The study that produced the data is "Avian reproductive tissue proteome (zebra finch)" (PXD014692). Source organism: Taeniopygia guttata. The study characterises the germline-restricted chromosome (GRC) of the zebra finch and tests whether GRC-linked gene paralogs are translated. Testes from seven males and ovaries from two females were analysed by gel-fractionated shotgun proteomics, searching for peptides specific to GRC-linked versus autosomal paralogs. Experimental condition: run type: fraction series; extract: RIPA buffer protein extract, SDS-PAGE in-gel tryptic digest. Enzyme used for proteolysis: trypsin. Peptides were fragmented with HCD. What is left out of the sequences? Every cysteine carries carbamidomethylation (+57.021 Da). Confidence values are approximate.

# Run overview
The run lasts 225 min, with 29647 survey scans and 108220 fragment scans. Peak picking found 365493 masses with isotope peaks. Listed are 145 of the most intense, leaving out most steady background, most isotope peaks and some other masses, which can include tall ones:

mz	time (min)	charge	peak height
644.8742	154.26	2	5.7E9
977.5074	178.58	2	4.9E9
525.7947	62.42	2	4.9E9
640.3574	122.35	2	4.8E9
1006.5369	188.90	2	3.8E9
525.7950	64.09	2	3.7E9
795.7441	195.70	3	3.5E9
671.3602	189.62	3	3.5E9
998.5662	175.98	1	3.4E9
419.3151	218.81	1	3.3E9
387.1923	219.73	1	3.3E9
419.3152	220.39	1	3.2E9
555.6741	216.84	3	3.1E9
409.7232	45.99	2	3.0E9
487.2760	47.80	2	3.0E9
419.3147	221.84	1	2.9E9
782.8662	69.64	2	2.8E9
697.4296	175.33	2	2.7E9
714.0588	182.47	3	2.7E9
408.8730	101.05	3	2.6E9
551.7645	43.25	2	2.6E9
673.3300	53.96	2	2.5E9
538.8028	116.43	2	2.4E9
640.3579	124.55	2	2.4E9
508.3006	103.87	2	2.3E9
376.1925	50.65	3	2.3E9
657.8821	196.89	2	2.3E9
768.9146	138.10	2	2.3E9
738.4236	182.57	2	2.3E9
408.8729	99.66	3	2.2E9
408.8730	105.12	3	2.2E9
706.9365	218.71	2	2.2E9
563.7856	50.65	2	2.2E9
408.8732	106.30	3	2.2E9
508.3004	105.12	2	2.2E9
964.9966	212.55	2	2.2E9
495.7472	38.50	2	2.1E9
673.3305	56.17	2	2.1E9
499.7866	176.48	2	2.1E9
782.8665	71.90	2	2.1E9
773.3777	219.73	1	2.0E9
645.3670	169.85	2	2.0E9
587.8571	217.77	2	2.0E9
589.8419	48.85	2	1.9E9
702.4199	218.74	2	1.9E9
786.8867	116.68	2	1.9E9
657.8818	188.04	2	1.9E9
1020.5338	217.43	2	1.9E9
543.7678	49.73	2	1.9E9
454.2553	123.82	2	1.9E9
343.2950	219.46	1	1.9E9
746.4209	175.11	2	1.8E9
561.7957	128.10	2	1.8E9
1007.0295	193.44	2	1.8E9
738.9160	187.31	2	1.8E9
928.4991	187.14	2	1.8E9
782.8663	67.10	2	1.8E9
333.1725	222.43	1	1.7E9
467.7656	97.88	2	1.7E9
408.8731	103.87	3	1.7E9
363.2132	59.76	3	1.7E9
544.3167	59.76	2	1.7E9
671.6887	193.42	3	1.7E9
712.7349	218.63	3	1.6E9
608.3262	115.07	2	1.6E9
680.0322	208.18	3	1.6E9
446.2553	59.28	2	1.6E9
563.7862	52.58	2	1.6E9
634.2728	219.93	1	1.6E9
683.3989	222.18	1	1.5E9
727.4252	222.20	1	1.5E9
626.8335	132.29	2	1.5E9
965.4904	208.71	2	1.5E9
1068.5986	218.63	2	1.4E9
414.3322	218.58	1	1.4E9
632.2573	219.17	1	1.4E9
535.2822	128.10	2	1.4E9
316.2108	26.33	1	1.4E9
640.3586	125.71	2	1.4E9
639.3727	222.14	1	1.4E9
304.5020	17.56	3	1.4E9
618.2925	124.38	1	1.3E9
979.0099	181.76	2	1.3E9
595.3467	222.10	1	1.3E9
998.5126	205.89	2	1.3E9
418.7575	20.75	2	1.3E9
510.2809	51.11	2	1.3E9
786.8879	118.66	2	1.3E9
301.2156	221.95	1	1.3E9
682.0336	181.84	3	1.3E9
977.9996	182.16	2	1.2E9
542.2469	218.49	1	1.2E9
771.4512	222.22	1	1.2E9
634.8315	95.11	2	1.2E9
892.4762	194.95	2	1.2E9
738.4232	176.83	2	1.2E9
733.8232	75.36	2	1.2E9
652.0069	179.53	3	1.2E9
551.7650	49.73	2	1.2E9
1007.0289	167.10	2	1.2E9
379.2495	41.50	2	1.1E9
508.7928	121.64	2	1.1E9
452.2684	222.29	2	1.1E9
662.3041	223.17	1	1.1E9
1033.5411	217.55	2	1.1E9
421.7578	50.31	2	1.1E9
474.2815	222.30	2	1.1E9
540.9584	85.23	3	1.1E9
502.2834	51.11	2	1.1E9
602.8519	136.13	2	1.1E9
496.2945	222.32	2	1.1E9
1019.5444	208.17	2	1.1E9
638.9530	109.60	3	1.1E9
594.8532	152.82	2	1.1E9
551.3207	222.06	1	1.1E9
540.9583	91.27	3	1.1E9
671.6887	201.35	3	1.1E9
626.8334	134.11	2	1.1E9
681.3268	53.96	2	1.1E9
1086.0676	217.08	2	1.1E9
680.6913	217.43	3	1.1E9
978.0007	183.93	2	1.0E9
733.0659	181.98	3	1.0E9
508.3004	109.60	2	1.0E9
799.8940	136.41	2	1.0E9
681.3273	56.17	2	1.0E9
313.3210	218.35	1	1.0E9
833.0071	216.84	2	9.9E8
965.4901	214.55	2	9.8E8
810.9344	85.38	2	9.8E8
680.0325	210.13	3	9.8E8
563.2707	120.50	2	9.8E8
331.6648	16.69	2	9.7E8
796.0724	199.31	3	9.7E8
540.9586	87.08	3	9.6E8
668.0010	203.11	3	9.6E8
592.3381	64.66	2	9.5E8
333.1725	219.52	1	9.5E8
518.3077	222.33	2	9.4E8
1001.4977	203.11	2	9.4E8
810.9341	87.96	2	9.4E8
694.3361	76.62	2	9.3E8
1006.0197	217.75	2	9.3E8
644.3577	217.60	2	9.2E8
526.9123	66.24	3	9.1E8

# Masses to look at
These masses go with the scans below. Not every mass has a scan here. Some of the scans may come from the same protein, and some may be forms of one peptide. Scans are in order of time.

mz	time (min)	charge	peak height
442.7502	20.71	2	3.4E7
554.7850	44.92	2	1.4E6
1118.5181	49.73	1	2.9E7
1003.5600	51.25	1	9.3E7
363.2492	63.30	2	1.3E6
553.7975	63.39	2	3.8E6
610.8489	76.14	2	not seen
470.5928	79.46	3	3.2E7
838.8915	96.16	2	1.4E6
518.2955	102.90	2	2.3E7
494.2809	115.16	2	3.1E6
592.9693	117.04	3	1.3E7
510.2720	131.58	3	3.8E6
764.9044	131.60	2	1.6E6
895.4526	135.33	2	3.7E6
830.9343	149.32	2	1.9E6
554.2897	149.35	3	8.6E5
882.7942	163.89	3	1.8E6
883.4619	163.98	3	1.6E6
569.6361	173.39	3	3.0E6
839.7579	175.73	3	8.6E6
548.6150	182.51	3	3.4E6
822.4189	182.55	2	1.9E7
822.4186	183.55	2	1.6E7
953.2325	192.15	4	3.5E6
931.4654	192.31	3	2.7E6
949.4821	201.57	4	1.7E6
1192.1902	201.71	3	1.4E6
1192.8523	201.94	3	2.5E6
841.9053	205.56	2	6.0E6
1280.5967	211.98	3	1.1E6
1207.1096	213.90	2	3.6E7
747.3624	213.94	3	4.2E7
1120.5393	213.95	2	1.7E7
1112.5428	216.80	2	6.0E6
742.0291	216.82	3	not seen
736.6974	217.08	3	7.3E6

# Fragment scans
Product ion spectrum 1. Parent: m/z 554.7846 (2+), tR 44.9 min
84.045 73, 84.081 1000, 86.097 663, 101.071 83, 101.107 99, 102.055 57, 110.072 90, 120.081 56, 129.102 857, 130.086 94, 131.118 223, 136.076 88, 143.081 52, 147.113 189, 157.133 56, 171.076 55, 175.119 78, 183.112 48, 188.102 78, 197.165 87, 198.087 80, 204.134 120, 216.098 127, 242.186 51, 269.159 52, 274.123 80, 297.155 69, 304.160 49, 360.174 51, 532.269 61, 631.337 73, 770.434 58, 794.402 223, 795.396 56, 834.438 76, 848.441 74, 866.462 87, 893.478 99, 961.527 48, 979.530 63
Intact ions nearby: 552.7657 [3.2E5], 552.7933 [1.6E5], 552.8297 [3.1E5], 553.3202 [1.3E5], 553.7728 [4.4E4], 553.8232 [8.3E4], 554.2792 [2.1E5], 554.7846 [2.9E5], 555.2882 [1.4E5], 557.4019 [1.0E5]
Peptide call: NTVYVVEER
Probability: 99%
Fragment annotation:
* 84.045 = imm. E-H2O
* 102.055 = imm. E
* 136.076 = imm. Y
* 175.119 = y1
* 188.102 = a2
* 198.087 = b2-H2O
* 216.098 = b2
* 297.155 = b3-H2O
* 304.160 = y2
* 532.269 = y4
* 631.337 = y5
* 794.402 = y6
* 893.478 = y7

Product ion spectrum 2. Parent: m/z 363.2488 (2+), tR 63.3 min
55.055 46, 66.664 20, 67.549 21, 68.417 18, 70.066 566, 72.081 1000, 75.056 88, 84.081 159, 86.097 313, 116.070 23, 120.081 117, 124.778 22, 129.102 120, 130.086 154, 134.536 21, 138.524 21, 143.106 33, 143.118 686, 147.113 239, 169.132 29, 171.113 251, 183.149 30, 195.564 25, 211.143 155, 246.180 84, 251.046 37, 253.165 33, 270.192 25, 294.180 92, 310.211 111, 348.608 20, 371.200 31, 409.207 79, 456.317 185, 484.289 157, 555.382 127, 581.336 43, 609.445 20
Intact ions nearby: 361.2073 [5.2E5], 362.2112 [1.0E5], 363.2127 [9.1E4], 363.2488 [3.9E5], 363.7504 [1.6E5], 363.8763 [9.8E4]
Peptide call: GIVPLVK
Probability: 60%
Fragment annotation:
* 70.066 = imm. P
* 72.081 = imm. V
* 84.081 = imm. K-NH3
* 86.097 = imm. L/I
* 129.102 = y1-H2O
* 130.086 = y1-NH3
* 143.118 = a2
* 147.113 = y1
* 171.113 = b2
* 183.149 = internal PL-CO
* 211.143 = internal PL
* 246.180 = y2
* 310.211 = internal IVP
* 456.317 = y4
* 555.382 = y5

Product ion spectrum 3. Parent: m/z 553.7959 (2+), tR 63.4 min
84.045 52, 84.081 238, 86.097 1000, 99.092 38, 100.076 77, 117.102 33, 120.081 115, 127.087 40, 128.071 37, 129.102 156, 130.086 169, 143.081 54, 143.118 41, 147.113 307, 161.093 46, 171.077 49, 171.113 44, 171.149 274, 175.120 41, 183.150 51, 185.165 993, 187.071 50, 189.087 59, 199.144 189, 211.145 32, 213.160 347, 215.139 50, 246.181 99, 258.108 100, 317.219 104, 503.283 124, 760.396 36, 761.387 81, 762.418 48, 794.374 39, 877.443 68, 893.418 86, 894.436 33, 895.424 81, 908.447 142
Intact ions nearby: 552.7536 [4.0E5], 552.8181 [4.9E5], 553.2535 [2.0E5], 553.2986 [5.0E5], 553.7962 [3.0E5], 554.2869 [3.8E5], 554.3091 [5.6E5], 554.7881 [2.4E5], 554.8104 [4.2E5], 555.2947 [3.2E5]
Peptide call: VVFSQEELR
Probability: 90%
Fragment annotation:
* 84.045 = imm. E-H2O
* 86.097 = imm. L/I
* 120.081 = imm. F
* 171.149 = a2
* 175.120 = y1
* 199.144 = b2
* 761.387 = y6
* 908.447 = y7

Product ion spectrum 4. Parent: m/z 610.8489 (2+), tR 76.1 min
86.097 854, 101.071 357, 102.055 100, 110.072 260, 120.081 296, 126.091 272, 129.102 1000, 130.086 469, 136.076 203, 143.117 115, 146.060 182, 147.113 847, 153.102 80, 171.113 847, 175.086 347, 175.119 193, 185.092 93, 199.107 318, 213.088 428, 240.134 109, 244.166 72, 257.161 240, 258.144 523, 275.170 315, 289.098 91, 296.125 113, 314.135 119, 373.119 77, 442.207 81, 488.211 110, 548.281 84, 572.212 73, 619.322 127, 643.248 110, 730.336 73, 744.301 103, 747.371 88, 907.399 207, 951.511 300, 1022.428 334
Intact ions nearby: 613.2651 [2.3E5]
Peptide call: unassigned

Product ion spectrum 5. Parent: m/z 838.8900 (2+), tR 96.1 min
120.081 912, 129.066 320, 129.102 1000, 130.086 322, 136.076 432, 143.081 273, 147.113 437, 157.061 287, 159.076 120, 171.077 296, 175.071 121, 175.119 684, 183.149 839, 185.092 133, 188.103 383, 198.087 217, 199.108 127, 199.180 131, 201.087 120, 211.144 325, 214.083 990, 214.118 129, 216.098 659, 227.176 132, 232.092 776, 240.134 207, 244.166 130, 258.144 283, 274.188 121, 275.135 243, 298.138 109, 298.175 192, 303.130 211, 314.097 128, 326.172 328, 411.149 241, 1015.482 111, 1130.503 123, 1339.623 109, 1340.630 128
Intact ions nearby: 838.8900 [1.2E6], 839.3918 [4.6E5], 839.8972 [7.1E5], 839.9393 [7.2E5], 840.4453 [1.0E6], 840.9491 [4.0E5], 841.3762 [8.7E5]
Peptide call: not identified

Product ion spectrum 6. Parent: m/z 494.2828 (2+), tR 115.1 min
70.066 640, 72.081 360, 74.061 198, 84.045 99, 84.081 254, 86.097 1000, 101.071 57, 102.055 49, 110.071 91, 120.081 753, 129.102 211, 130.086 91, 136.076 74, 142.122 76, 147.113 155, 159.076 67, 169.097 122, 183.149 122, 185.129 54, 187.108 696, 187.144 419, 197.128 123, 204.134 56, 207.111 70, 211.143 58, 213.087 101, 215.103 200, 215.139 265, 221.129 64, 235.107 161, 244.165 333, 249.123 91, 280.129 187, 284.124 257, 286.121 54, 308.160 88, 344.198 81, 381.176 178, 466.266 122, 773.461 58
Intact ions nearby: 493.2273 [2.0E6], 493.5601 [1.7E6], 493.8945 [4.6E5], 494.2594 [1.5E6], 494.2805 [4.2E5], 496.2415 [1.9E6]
Peptide call: DVLATMIPK
Probability: 90%
Fragment annotation:
* 70.066 = imm. P
* 72.081 = imm. V
* 74.061 = imm. T
* 84.081 = imm. K-NH3
* 86.097 = imm. L/I
* 129.102 = y1-H2O
* 130.086 = y1-NH3
* 147.113 = y1
* 183.149 = internal IP-CO
* 185.129 = internal LA
* 187.108 = a2
* 211.143 = internal IP
* 215.103 = b2
* 244.165 = y2
* 773.461 = y7

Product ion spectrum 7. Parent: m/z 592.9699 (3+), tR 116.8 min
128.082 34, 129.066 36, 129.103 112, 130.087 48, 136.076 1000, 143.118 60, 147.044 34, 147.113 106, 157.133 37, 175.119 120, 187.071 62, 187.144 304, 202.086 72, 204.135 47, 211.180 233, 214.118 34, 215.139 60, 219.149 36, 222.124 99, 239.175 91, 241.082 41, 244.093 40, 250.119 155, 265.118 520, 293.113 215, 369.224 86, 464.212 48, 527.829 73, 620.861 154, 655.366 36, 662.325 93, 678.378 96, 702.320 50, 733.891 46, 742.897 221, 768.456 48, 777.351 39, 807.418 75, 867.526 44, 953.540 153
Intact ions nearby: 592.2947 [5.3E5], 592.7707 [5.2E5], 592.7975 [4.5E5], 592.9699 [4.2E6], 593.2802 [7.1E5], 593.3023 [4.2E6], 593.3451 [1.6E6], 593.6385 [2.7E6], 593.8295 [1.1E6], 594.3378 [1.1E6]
Peptide call: YEEDGEGIVLFRPPR
Probability: 99%
Fragment annotation:
* 136.076 = imm. Y
* 175.119 = y1
* 187.071 = internal GE
* 244.093 = internal GEG
* 265.118 = a2
* 293.113 = b2
* 369.224 = y3
* 527.829 = y9 2+
* 620.861 = y11 2+
* 655.366 = y5-NH3
* 678.378 = y12 2+
* 733.891 = y13-H2O 2+
* 742.897 = y13 2+
* 768.456 = y6-NH3
* 807.418 = y14 2+
* 867.526 = y7-NH3

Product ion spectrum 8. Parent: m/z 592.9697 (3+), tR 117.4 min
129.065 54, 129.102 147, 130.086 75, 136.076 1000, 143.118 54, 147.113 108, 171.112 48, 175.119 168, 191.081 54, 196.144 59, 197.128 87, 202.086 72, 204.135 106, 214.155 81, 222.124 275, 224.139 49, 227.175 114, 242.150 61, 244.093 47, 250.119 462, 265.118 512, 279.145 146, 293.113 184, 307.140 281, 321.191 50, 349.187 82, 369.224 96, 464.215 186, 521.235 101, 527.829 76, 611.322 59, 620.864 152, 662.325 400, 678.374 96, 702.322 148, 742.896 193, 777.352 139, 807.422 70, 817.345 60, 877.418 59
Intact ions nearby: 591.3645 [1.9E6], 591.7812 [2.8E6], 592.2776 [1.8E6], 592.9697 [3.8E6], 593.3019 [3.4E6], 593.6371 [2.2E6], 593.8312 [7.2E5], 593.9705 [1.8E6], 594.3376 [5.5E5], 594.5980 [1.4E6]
The same precursor as scan 7. Shared peaks include scan 7's b2, y1, y3, y9 2+, y11 2+, y12 2+, y13 2+ and y14 2+.
Peptide call: YEEDGEGIVLFRPPR
Probability: 99%
Fragment annotation:
* 136.076 = imm. Y
* 143.118 = internal GI-CO
* 171.112 = internal GI
* 175.119 = y1
* 244.093 = internal GEG
* 265.118 = a2
* 293.113 = b2
* 369.224 = y3
* 527.829 = y9 2+
* 620.864 = y11 2+
* 678.374 = y12 2+
* 742.896 = y13 2+
* 807.422 = y14 2+

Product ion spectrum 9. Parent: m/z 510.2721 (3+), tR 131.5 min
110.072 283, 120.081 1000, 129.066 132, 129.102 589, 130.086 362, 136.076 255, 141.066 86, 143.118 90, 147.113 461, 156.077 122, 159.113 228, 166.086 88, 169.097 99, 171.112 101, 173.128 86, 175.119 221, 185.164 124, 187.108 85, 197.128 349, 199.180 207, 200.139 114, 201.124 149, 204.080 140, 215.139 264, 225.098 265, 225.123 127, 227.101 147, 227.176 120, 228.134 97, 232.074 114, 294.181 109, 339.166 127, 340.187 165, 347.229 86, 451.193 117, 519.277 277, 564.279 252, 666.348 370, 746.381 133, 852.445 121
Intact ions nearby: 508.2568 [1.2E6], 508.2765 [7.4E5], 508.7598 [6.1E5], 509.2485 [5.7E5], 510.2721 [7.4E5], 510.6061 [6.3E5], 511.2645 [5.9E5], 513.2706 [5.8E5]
Peptide call: SHPEIISVFGDSIK
Probability: 99%
Fragment annotation:
* 110.072 = imm. H
* 120.081 = imm. F
* 129.102 = y1-H2O
* 130.086 = y1-NH3
* 147.113 = y1
* 159.113 = internal SV-CO
* 169.097 = internal SV-H2O
* 173.128 = internal IS-CO
* 187.108 = internal SV
* 199.180 = internal II-CO
* 201.124 = internal IS
* 225.098 = b2
* 227.101 = internal PE
* 227.176 = internal II
* 340.187 = internal PEI
* 347.229 = y3
* 451.193 = b4
* 519.277 = y5
* 564.279 = b5
* 666.348 = y6
* 746.381 = b7-H2O
* 852.445 = y8

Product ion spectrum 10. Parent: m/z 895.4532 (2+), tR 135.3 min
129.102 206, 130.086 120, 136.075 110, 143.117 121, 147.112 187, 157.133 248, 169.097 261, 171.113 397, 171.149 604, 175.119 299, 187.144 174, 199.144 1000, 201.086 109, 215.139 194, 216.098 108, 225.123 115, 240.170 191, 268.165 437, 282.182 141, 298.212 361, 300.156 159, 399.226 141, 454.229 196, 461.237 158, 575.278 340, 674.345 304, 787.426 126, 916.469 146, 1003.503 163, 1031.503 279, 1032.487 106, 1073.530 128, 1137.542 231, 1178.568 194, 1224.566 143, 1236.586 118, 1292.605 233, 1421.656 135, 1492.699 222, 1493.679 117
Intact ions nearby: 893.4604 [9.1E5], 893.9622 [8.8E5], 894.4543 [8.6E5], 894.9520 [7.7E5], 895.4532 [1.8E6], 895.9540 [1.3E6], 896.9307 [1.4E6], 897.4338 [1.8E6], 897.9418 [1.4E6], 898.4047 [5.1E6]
Peptide call: VVVAENFDEIVNAQDK
Probability: 99%
Fragment annotation:
* 129.102 = y1-H2O
* 130.086 = y1-NH3
* 143.117 = internal VA-CO
* 147.112 = y1
* 171.113 = internal VA
* 171.149 = a2
* 199.144 = b2
* 201.086 = internal AE
* 298.212 = b3
* 300.156 = internal VAE
* 399.226 = internal VVAE
* 461.237 = y4
* 575.278 = y5
* 674.345 = y6
* 787.426 = y7
* 916.469 = y8
* 1031.503 = y9
* 1178.568 = y10
* 1292.605 = y11
* 1421.656 = y12
* 1492.699 = y13

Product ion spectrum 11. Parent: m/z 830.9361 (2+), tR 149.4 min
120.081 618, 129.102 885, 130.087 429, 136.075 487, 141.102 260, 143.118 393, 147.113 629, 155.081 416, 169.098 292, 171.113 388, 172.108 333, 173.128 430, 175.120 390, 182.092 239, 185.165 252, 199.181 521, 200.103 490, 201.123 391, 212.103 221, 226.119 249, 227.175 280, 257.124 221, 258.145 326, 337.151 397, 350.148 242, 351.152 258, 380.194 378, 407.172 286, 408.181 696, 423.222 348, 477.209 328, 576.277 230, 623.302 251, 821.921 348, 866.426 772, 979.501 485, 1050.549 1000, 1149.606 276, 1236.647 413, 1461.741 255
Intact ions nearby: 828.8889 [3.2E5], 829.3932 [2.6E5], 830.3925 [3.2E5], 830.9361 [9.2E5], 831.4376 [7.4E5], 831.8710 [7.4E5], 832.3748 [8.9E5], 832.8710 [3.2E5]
Peptide call: QAGPASVALGSVAEFEK
Probability: 90%
Fragment annotation:
* 120.081 = imm. F
* 129.102 = y1-H2O
* 130.087 = y1-NH3
* 141.102 = internal PA-CO
* 143.118 = internal VA-CO
* 147.113 = y1
* 155.081 = internal GP
* 169.098 = internal PA
* 171.113 = internal VA
* 172.108 = a2
* 182.092 = b2-H2O
* 200.103 = b2
* 226.119 = internal AGP
* 257.124 = b3
* 258.145 = y2-H2O
* 337.151 = b4-NH3
* 408.181 = b5-NH3
* 423.222 = y3
* 623.302 = y5
* 821.921 = parent-H2O 2+
* 866.426 = y8
* 979.501 = y9
* 1050.549 = y10
* 1149.606 = y11
* 1236.647 = y12
* 1461.741 = y15

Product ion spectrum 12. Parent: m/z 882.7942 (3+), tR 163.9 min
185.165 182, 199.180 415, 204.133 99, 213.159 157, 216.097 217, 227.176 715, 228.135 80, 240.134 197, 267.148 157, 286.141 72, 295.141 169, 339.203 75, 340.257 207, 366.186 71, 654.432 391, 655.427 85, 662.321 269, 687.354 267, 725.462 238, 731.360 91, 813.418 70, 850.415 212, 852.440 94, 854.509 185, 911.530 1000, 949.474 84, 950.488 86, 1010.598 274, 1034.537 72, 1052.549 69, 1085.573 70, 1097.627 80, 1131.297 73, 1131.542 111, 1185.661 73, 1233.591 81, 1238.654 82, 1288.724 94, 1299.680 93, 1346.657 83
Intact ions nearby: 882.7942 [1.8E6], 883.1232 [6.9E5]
Peptide call: KTFGHELSEFGLDSSVGEAPVVAIR as its M+1 isotope
Probability: 90%
Fragment annotation:
* 286.141 = internal GLD
* 654.432 = y6
* 725.462 = y7
* 731.360 = b13 2+
* 813.418 = b7
* 854.509 = y8
* 911.530 = y9
* 1010.598 = y10
* 1097.627 = y11
* 1233.591 = b11
* 1299.680 = y13
* 1346.657 = b12

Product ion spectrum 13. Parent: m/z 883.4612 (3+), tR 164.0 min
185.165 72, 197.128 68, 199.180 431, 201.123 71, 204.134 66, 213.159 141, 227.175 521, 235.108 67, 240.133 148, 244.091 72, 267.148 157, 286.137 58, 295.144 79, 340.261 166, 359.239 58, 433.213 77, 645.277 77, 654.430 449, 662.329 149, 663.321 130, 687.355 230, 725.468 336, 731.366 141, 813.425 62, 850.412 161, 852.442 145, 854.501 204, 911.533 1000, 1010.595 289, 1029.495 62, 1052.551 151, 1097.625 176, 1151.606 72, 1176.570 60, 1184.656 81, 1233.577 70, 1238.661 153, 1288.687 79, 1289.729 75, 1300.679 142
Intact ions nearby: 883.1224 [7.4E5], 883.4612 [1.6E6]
Peptide call: KTFGHELSEFGLDSSVGEAPVVAIR as its M+3 isotope
Probability: 99%
Fragment annotation:
* 197.128 = internal PV
* 201.123 = internal LS
* 286.137 = internal GLD
* 359.239 = y3
* 654.430 = y6
* 725.468 = y7
* 731.366 = b13 2+
* 813.425 = b7
* 854.501 = y8
* 911.533 = y9
* 1010.595 = y10
* 1029.495 = b9
* 1097.625 = y11
* 1176.570 = b10
* 1184.656 = y12
* 1233.577 = b11

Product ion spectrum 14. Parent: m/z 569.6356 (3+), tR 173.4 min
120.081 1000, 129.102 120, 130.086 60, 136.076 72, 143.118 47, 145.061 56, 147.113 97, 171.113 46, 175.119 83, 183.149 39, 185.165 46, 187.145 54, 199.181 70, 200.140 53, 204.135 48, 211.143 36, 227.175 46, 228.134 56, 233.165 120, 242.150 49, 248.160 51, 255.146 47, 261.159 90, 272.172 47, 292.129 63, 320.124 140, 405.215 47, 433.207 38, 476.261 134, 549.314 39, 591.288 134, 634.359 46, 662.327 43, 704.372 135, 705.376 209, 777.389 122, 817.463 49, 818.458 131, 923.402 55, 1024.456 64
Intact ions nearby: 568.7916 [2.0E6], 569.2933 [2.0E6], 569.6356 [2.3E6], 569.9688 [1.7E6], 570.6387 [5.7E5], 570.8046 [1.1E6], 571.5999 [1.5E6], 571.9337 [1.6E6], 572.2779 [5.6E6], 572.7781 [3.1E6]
Peptide call: SGLNLYDHFANILTK as its M+1 isotope
Probability: 50%
Not ruled out: VAAM[Oxidation]SVAARVAVEMGTK 20%
Another sequence also explains some of the peaks.
Fragment annotation for the leading candidate:
* 120.081 = imm. F
* 129.102 = y1-H2O
* 130.086 = y1-NH3
* 136.076 = imm. Y
* 145.061 = b2
* 147.113 = y1
* 248.160 = y2

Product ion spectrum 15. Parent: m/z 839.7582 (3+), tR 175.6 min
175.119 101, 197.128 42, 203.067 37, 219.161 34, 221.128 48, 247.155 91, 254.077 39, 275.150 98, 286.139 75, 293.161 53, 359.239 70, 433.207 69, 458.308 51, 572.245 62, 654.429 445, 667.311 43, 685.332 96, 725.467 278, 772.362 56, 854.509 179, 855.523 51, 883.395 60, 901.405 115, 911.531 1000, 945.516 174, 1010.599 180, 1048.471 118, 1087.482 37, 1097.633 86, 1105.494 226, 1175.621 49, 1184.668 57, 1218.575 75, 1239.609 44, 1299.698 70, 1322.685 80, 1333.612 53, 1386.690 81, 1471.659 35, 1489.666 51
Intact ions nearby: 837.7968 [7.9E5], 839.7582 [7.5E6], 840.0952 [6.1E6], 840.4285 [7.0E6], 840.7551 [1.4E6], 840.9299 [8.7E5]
Peptide call: TFGHELSEFGLDSSVGEAPVVAIR
Probability: 99%
Fragment annotation:
* 175.119 = y1
* 197.128 = internal PV
* 203.067 = internal DS
* 221.128 = a2
* 286.139 = internal GLD
* 359.239 = y3
* 433.207 = internal FGLD
* 458.308 = y4
* 572.245 = b5
* 654.429 = y6
* 667.311 = b12 2+
* 685.332 = b6
* 725.467 = y7
* 772.362 = b7
* 854.509 = y8
* 883.395 = b8-H2O
* 901.405 = b8
* 911.531 = y9
* 1010.599 = y10
* 1048.471 = b9
* 1087.482 = b10-H2O
* 1097.633 = y11
* 1105.494 = b10
* 1184.668 = y12
* 1218.575 = b11
* 1299.698 = y13
* 1333.612 = b12
* 1489.666 = b14-H2O

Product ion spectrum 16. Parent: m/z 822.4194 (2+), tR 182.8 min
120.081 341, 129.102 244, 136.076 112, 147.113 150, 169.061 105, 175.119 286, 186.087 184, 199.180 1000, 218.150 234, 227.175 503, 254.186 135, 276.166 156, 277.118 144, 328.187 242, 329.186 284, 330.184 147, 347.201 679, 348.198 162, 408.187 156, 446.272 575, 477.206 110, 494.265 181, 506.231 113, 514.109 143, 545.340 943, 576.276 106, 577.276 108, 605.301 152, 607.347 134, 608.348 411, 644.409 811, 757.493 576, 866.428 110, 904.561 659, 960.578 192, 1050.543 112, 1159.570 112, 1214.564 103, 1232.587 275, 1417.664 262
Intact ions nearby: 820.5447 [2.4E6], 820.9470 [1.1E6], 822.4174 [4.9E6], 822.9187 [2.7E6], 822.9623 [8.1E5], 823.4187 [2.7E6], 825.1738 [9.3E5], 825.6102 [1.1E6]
Relative to scan 11, this peptide measures about 17.03 Da lighter. The peaks in common include that scan's y1, y8 and y10.
Peptide call: [Gln->pyro-Glu]-QAGPASVALGSVAEFEK
Probability: 90%
Fragment annotation:
* 120.081 = imm. F
* 129.102 = y1-H2O
* 147.113 = y1
* 408.187 = b5
* 477.206 = b6-H2O
* 576.276 = b7-H2O
* 605.301 = y5-H2O
* 866.428 = y8
* 1050.543 = y10

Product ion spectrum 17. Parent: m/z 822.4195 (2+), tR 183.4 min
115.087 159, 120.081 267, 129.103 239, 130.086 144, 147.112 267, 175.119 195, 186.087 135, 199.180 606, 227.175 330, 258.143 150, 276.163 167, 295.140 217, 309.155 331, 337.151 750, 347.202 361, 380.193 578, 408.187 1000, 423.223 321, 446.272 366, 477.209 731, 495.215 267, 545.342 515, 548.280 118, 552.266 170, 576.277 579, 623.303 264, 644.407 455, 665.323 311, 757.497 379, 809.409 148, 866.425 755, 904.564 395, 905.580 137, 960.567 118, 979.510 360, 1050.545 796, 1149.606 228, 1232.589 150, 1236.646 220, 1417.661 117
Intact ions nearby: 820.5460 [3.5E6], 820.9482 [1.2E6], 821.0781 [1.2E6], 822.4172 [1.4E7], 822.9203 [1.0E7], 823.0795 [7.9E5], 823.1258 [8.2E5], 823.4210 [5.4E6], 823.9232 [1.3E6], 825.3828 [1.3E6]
Same precursor as scan 16. Recurring here: scan 16's b5, y1, y8 and y10.
Peptide call: [Gln->pyro-Glu]-QAGPASVALGSVAEFEK
Probability: 99%
Fragment annotation:
* 120.081 = imm. F
* 129.103 = y1-H2O
* 130.086 = y1-NH3
* 147.112 = y1
* 258.143 = y2-H2O
* 309.155 = a4
* 337.151 = b4
* 380.193 = a5
* 408.187 = b5
* 423.223 = y3
* 477.209 = b6-H2O
* 495.215 = b6
* 552.266 = y4
* 576.277 = b7-H2O
* 623.303 = y5
* 665.323 = b8
* 809.409 = y7
* 866.425 = y8
* 979.510 = y9
* 1050.545 = y10
* 1149.606 = y11
* 1236.646 = y12

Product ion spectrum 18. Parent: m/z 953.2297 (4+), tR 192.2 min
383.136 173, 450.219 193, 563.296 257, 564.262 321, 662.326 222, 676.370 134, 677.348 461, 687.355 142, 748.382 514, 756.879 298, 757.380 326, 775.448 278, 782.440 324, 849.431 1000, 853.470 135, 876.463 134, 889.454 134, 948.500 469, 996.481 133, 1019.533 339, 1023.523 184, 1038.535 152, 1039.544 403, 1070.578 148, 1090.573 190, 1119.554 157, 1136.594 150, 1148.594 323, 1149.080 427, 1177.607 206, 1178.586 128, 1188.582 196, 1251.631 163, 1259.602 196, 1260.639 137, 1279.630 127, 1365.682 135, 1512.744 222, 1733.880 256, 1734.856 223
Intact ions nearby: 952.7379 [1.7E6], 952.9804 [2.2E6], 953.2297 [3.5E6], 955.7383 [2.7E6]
Peptide call: AALPSHVVTM[Oxidation]LDNFPTN[Deamidated]LHPMSQLSAAVTALNSESK as its M+1 isotope
Probability: 55%
Not ruled out: AALPSHVVTM[Oxidation]LDNFPTNLHPMSQ[Deamidated]LSAAVTALNSESK as its M+1 isotope 25%; AALPSHVVTM[Oxidation]LDNFPTNLHPMSQLSAAVTALNSESK as its M+2 isotope 10%
Deamidation and a 13C precursor both add about 1 Da.
Fragment annotation for the leading candidate:
* 450.219 = y4
* 564.262 = y5
* 676.370 = b7
* 677.348 = y6
* 748.382 = y7
* 756.879 = b14 2+
* 757.380 = b14 2+ isotope
* 775.448 = b8
* 849.431 = y8
* 948.500 = y9
* 1019.533 = y10
* 1023.523 = b10
* 1090.573 = y11
* 1136.594 = b11
* 1149.080 = y22 2+
* 1177.607 = y12
* 1251.631 = b12
* 1279.630 = y24 2+
* 1365.682 = b13
* 1512.744 = b14
* 1733.880 = y17

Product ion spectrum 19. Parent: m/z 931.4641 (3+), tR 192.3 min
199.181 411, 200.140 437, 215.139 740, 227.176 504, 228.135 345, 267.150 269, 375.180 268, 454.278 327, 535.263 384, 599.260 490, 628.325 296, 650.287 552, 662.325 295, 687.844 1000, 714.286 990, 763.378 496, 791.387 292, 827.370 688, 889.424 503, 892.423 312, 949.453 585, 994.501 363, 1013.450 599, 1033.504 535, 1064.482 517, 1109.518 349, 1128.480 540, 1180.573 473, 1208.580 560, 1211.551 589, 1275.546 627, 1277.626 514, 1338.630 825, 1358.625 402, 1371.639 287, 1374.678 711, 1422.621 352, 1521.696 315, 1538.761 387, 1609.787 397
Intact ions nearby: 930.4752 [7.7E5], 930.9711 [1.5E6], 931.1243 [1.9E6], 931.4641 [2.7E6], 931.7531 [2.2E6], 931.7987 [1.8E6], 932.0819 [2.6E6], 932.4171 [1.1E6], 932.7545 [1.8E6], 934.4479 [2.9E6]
Peptide call: FFTGHLDAPVVSFPPFPGNEANYLR
Probability: 60%
Fragment annotation:
* 267.150 = a2
* 687.844 = y12 2+
* 889.424 = b8
* 1033.504 = y9
* 1180.573 = y10
* 1277.626 = y11
* 1374.678 = y12
Probably co-isolated: AM[Oxidation]RPGVYTSTQYFFDWIDYNM[Oxidation]R, 3+, precursor 931.75. Ions: b3 375.180, y4 599.260, b6 628.325, y5 714.286, b7 791.387, y6 827.370, y7 1013.450, y8 1128.480, y9 1275.546, b12 1371.639, y10 1422.621

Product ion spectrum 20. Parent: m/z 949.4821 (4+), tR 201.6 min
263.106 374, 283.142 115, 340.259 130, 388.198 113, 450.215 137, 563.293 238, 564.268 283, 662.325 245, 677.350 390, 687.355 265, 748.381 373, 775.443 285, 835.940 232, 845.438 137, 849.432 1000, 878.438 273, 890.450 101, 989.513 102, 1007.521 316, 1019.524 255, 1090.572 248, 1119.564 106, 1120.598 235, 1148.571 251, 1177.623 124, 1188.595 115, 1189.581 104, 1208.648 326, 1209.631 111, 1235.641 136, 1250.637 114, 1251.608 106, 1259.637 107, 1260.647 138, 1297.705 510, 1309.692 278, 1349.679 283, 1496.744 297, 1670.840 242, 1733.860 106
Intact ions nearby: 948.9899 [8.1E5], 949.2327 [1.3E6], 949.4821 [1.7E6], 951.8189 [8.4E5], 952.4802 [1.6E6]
Peptide call: AALPSHVVTMLDNFPTNLHPMSQLSAAVTALNSESK as its M+3 isotope
Probability: 90%
Fragment annotation:
* 450.215 = y4
* 563.293 = internal PTNLH
* 564.268 = y5
* 677.350 = y6
* 748.381 = y7
* 775.443 = b8
* 849.432 = y8
* 989.513 = b10-H2O
* 1007.521 = b10
* 1019.524 = y10
* 1090.572 = y11
* 1120.598 = b11
* 1148.571 = y22 2+
* 1177.623 = y12
* 1235.641 = b12
* 1251.608 = b23 2+
* 1349.679 = b13
* 1496.744 = b14
* 1733.860 = y17

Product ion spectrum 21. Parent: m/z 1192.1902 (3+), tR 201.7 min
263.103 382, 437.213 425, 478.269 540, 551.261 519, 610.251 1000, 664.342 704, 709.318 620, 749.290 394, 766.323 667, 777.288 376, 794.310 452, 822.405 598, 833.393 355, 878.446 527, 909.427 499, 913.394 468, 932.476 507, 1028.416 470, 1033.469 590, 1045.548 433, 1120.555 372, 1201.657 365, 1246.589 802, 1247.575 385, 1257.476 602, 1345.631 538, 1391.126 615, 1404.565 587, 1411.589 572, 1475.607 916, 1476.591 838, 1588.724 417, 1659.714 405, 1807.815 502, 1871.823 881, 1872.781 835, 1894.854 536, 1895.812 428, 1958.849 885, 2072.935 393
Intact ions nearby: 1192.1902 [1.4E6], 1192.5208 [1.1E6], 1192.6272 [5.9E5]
Peptide call: FDSNSGWPSFYDVISPDAIAFNDDFSYGM[Oxidation]HR as its M+1 isotope
Probability: 85%
Fragment annotation:
* 263.103 = b2
* 610.251 = internal PSFYD
* 709.318 = internal PSFYDV
* 749.290 = y6-NH3
* 766.323 = y6
* 777.288 = b7-NH3
* 794.310 = b7
* 913.394 = y7
* 1028.416 = y8
* 1257.476 = y10
* 1404.565 = y11
* 1475.607 = y12
* 1659.714 = y14
* 1871.823 = y16
* 1958.849 = y17

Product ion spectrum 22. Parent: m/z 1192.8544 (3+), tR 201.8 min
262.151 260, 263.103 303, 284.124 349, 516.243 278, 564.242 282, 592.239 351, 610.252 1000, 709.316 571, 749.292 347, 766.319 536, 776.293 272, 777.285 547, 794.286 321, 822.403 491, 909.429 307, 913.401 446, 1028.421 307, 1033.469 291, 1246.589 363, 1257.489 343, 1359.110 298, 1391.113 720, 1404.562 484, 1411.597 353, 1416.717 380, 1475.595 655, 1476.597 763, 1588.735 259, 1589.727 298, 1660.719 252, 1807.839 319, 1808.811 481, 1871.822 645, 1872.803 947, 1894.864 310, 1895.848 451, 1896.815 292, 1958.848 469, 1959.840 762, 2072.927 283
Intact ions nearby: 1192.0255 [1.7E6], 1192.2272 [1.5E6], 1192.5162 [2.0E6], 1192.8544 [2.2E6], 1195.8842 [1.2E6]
Peptide call: FDSNSGWPSFYDVISPDAIAFNDDFSYGM[Oxidation]HR as its M+3 isotope
Probability: 80%
Not ruled out: FDSNSGWPSFYDVISPDAIAFNDDFSYGMH[Oxidation]R as its M+3 isotope 5%
Localization is not certain.
Fragment annotation for the leading candidate:
* 263.103 = b2
* 284.124 = internal PDA
* 516.243 = y4
* 610.252 = internal PSFYD
* 709.316 = internal PSFYDV
* 749.292 = y6-NH3
* 766.319 = y6
* 776.293 = b7-H2O
* 777.285 = b7-NH3
* 913.401 = y7
* 1028.421 = y8
* 1257.489 = y10
* 1404.562 = y11
* 1411.597 = y12-CH4SO
* 1475.595 = y12
* 1476.597 = y12 isotope
* 1871.822 = y16
* 1896.815 = b17-H2O
* 1958.848 = y17
* 1959.840 = y17 isotope

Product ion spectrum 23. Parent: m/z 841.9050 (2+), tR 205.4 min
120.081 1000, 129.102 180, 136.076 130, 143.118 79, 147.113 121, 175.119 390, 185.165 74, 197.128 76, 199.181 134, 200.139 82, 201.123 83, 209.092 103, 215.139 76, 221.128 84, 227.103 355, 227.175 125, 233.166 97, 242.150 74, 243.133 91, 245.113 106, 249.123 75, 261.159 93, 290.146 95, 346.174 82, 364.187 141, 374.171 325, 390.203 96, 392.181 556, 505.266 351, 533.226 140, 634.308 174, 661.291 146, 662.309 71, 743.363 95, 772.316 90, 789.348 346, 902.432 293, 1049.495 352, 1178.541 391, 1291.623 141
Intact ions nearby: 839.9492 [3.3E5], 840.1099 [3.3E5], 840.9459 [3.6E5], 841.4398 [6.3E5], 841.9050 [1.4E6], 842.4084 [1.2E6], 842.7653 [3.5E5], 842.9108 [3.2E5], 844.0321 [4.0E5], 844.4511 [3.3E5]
Peptide call: [Acetyl]-TTFLEFIQQNEDR
Probability: 99%
Fragment annotation:
* 120.081 = imm. F
* 175.119 = y1
* 215.139 = internal LE-CO
* 221.128 = internal TF-CO
* 227.103 = b2-H2O
* 233.166 = internal FL-CO
* 242.150 = internal IQ
* 243.133 = internal LE
* 245.113 = b2
* 249.123 = internal TF
* 261.159 = internal FL
* 290.146 = y2
* 364.187 = a3
* 374.171 = b3-H2O
* 390.203 = internal FLE
* 392.181 = b3
* 505.266 = b4
* 533.226 = y4
* 634.308 = b5
* 661.291 = y5
* 772.316 = y6-NH3
* 789.348 = y6
* 902.432 = y7
* 1049.495 = y8
* 1178.541 = y9
* 1291.623 = y10

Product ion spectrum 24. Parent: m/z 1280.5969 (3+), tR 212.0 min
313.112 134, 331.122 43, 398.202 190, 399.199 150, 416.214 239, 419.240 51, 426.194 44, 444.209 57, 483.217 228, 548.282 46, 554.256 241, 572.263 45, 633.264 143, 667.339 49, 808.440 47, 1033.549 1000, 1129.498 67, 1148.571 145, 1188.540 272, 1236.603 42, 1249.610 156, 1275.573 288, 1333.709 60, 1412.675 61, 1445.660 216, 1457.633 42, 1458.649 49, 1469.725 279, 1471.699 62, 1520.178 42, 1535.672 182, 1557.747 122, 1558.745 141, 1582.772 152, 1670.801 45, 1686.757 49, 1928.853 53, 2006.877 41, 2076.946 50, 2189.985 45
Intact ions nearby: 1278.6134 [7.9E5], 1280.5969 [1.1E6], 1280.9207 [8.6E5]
Peptide call: EGSGIGAIDPNLDWSHNFTNMLGYTDPQFIELMR as its M+1 isotope
Probability: 60%
Not ruled out: EGSGIGAIDPNLDWSHNFTN[Deamidated]MLGYTDPQFIELMR 10%; EGSGIGAIDPN[Deamidated]LDWSHNFTNMLGYTDPQFIELMR 10%; EGSGIGAIDPNLDWSHN[Deamidated]FTNMLGYTDPQFIELMR 10%
Deamidation and a 13C precursor both add about 1 Da.
Fragment annotation for the leading candidate:
* 313.112 = b4-H2O
* 331.122 = b4
* 416.214 = a5
* 419.240 = y3
* 426.194 = b5-H2O
* 444.209 = b5
* 483.217 = b6-H2O
* 548.282 = y4
* 554.256 = b7-H2O
* 572.263 = b7
* 667.339 = b8-H2O
* 808.440 = y6
* 1033.549 = y8
* 1148.571 = y9
* 1249.610 = y10
* 1412.675 = y11
* 1469.725 = y12
* 1471.699 = y24 2+
* 1520.178 = y25 2+
* 1582.772 = y13
* 2189.985 = y18

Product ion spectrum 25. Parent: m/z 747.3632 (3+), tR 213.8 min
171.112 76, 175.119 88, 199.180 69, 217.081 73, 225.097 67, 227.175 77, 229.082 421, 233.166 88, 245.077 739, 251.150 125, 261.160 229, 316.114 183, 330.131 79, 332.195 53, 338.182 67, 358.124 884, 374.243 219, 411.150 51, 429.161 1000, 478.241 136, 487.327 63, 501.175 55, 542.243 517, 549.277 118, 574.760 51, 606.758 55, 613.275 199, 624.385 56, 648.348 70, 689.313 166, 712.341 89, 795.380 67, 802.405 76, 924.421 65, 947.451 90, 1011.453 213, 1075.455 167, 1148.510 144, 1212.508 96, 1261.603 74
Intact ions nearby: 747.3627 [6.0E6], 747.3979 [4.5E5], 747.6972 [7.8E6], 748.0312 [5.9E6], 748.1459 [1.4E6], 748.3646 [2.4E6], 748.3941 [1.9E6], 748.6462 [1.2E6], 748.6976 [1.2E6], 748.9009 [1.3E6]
Peptide call: [Acetyl]-ADEALFLLLHSEM[Oxidation]VAGM[Oxidation]YR
Probability: 99%
Fragment annotation:
* 171.112 = internal VA
* 175.119 = y1
* 199.180 = internal LL-CO
* 217.081 = internal SE
* 225.097 = internal HS
* 227.175 = internal LL
* 229.082 = b2
* 233.166 = internal LF-CO
* 245.077 = internal DE
* 251.150 = internal LH
* 261.160 = internal LF
* 316.114 = internal DEA
* 330.131 = a3
* 332.195 = internal ALF
* 338.182 = y2
* 358.124 = b3
* 374.243 = internal LFL
* 411.150 = b4-H2O
* 429.161 = b4
* 478.241 = y4-CH4SO
* 487.327 = internal LFLL
* 501.175 = internal HSEM[Oxidation]
* 542.243 = b5
* 549.277 = y5-CH4SO
* 574.760 = y10-CH4SO 2+
* 606.758 = y10 2+
* 613.275 = y5
* 648.348 = y6-CH4SO
* 689.313 = b6
* 712.341 = y6
* 795.380 = y7-CH4SO
* 924.421 = y8-CH4SO
* 1011.453 = y9-CH4SO
* 1075.455 = y9
* 1148.510 = y10-CH4SO
* 1212.508 = y10
* 1261.603 = y11-CH4SO

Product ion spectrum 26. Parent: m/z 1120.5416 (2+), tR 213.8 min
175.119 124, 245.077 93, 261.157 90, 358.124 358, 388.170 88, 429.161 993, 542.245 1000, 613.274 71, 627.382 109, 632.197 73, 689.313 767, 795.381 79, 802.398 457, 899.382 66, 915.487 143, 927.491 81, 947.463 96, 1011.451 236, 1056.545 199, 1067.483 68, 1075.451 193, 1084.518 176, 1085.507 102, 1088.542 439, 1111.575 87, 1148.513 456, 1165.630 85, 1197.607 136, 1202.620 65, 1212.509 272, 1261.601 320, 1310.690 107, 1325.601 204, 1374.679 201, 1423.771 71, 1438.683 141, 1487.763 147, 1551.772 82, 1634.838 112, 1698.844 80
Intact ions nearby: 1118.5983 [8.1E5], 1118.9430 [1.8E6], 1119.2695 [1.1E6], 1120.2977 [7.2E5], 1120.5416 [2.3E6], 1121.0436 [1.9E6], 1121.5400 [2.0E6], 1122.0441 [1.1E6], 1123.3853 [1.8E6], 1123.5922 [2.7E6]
Same neutral mass as scan 25, in a different charge state and at about the same time. The peaks in common include that scan's b3, b4, b5, b6, y1, y5, y9 and y10.
Peptide call: [Acetyl]-ADEALFLLLHSEM[Oxidation]VAGM[Oxidation]YR
Probability: 99%
Fragment annotation:
* 175.119 = y1
* 245.077 = internal DE
* 261.157 = internal LF
* 358.124 = b3
* 429.161 = b4
* 542.245 = b5
* 613.274 = y5
* 689.313 = b6
* 795.381 = y7-CH4SO
* 802.398 = b7
* 915.487 = b8
* 1011.451 = y9-CH4SO
* 1075.451 = y9
* 1088.542 = parent-CH4SO 2+
* 1148.513 = y10-CH4SO
* 1165.630 = b10
* 1212.509 = y10
* 1261.601 = y11-CH4SO
* 1325.601 = y11
* 1374.679 = y12-CH4SO
* 1438.683 = y12
* 1487.763 = y13-CH4SO
* 1551.772 = y13
* 1634.838 = y14-CH4SO
* 1698.844 = b15

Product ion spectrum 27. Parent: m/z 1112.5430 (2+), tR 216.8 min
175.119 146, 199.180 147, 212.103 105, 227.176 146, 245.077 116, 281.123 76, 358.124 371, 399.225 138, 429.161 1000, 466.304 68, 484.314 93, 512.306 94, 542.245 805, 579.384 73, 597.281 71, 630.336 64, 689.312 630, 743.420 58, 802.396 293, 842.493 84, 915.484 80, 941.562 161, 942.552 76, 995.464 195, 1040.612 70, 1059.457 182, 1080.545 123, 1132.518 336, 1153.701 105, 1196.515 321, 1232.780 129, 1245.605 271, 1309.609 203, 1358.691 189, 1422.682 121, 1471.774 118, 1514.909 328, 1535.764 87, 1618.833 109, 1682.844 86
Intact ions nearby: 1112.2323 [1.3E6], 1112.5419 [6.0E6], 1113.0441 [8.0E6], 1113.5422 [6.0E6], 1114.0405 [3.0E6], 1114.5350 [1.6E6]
Compared with scan 25, the neutral mass is about 16.00 Da lighter. Recurring here: that scan's b3, b4, b5, b6 and y1. Shifted by that mass: scan 25's y5 to 597.281, y9 to 1059.457, y10 to 1196.515.
Peptide call: [Acetyl]-ADEALFLLLHSEM[Oxidation]VAGMYR
Probability: 99%
Fragment annotation:
* 175.119 = y1
* 199.180 = internal LL-CO
* 227.176 = internal LL
* 245.077 = internal DE
* 358.124 = b3
* 429.161 = b4
* 542.245 = b5
* 597.281 = y5
* 689.312 = b6
* 802.396 = b7
* 915.484 = b8
* 995.464 = y9-CH4SO
* 1059.457 = y9
* 1080.545 = parent-CH4SO 2+
* 1132.518 = y10-CH4SO
* 1196.515 = y10
* 1245.605 = y11-CH4SO
* 1309.609 = y11
* 1358.691 = y12-CH4SO
* 1422.682 = y12
* 1471.774 = y13-CH4SO
* 1535.764 = y13
* 1618.833 = y14-CH4SO
* 1682.844 = y14

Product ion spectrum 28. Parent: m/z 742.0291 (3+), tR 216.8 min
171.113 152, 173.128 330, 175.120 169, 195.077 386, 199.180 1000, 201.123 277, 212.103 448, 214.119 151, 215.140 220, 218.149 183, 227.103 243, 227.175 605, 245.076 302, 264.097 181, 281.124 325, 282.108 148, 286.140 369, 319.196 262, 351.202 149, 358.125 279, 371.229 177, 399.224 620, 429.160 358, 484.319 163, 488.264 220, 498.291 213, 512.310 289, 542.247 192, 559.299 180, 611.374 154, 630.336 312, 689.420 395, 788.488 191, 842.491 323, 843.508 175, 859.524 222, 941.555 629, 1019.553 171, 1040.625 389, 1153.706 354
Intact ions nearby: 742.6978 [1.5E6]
The same neutral mass as scan 27, in a different charge state and at about the same time. Shared peaks include scan 27's b3, b4, b5 and y1.
Peptide call: [Acetyl]-ADEALFLLLHSEM[Oxidation]VAGMYR
Probability: 55%
Not ruled out: [Acetyl]-ADEALFLLLHSEMVAGM[Oxidation]YR 5%
Localization is not certain.
Fragment annotation for the leading candidate:
* 175.120 = y1
* 358.125 = b3
* 429.160 = b4
* 542.247 = b5

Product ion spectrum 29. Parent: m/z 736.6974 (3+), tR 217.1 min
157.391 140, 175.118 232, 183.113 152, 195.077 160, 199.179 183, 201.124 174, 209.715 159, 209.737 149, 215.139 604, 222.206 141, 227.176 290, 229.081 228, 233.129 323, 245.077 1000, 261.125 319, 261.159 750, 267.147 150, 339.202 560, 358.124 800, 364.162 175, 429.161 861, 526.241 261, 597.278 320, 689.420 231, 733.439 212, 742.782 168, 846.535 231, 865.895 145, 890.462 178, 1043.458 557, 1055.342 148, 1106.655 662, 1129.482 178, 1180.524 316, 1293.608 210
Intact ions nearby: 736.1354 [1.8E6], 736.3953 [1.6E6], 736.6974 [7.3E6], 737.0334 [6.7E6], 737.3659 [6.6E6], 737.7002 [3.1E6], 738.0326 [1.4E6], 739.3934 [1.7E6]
Relative to scan 27, this peptide measures about 16.00 Da lighter. Shared peaks include scan 27's b3, b4, y1 and y5. Moved by the same mass: that scan's y9 to 1043.458, y10 to 1180.524, y11 to 1293.608.
Peptide call: [Acetyl]-ADEALFLLLHSEMVAGMYR
Probability: 99%
Fragment annotation:
* 175.118 = y1
* 229.081 = b2
* 358.124 = b3
* 429.161 = b4
* 526.241 = y4
* 597.278 = y5
* 890.462 = y15 2+
* 1043.458 = y9
* 1180.524 = y10
* 1293.608 = y11

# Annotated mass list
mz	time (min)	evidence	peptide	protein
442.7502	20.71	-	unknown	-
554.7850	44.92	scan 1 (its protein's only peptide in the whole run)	NTVYVVEER	CYSTM1 (rests on one peptide)
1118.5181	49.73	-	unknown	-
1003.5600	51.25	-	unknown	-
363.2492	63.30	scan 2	GIVPLVK (uncertain)	PDIA3, if the peptide is right
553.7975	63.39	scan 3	VVFSQEELR	MSRB3
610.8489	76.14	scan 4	unknown	-
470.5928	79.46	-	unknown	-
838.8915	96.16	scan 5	unknown	-
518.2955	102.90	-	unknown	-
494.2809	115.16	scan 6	DVLATMIPK	Citrate synthase (A0A674GHA6)
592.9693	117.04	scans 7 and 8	YEEDGEGIVLFRPPR	PDIA3
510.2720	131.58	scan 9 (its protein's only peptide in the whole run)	SHPEIISVFGDSIK	TIMM21 (rests on one peptide)
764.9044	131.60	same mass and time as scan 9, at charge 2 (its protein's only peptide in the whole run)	SHPEIISVFGDSIK	TIMM21 (rests on one peptide)
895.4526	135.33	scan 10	VVVAENFDEIVNAQDK	PDIA3
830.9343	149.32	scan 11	QAGPASVALGSVAEFEK	PDIA3
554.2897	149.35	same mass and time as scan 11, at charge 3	QAGPASVALGSVAEFEK	PDIA3
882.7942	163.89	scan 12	KTFGHELSEFGLDSSVGEAPVVAIR as its M+1 isotope	PDIA3
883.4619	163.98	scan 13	KTFGHELSEFGLDSSVGEAPVVAIR as its M+3 isotope	PDIA3
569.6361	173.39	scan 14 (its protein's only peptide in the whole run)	SGLNLYDHFANILTK as its M+1 isotope (uncertain)	RSPH4A, if the peptide is right (rests on one peptide)
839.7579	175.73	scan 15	TFGHELSEFGLDSSVGEAPVVAIR	PDIA3
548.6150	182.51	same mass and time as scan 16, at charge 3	[Gln->pyro-Glu]-QAGPASVALGSVAEFEK	PDIA3
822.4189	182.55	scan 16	[Gln->pyro-Glu]-QAGPASVALGSVAEFEK	PDIA3
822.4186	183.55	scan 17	[Gln->pyro-Glu]-QAGPASVALGSVAEFEK	PDIA3
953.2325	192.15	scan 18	AALPSHVVTM[Oxidation]LDNFPTN[Deamidated]LHPMSQLSAAVTALNSESK as its M+1 isotope (uncertain)	Citrate synthase (A0A674GHA6)
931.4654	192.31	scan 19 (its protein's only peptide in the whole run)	FFTGHLDAPVVSFPPFPGNEANYLR (uncertain)	RSPH4A, if the peptide is right (rests on one peptide)
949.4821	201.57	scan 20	AALPSHVVTMLDNFPTNLHPMSQLSAAVTALNSESK as its M+3 isotope	Citrate synthase (A0A674GHA6)
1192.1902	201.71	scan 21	FDSNSGWPSFYDVISPDAIAFNDDFSYGM[Oxidation]HR as its M+1 isotope	MSRB3
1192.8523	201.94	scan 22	FDSNSGWPSFYDVISPDAIAFNDDFSYGM[Oxidation]HR as its M+3 isotope (site uncertain)	MSRB3
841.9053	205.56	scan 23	[Acetyl]-TTFLEFIQQNEDR	SEC23A
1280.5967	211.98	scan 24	EGSGIGAIDPNLDWSHNFTNMLGYTDPQFIELMR as its M+1 isotope (uncertain)	Citrate synthase (A0A674GHA6)
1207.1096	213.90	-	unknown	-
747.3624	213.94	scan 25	[Acetyl]-ADEALFLLLHSEM[Oxidation]VAGM[Oxidation]YR	TRAPPC6B
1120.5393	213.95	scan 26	[Acetyl]-ADEALFLLLHSEM[Oxidation]VAGM[Oxidation]YR	TRAPPC6B
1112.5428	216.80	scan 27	[Acetyl]-ADEALFLLLHSEM[Oxidation]VAGMYR	TRAPPC6B
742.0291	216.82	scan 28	[Acetyl]-ADEALFLLLHSEM[Oxidation]VAGMYR (uncertain)	TRAPPC6B, if the peptide is right
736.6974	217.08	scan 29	[Acetyl]-ADEALFLLLHSEMVAGMYR	TRAPPC6B

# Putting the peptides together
- Scans 3, 21 and 22: 2 peptides of Peptide-methionine (R)-S-oxide reductase (MSRB3, A0A674GRT1). These scans cover residues 60-68 and 117-147 of its 208 residues.
- Scans 6, 18, 20 and 24: 3 peptides of Citrate synthase (CS, A0A674GHA6). These scans cover residues 38-46, 148-183 and 226-259 of its 469 residues.
- Scans 7, 8, 10, 11, 12, 13, 15, 16 and 17: 5 peptides of Protein disulfide-isomerase (PDIA3, H0ZIZ6). These scans cover residues 164-180, 229-243, 338-362 and 413-428 of its 540 residues. Scan 2 may belong here too.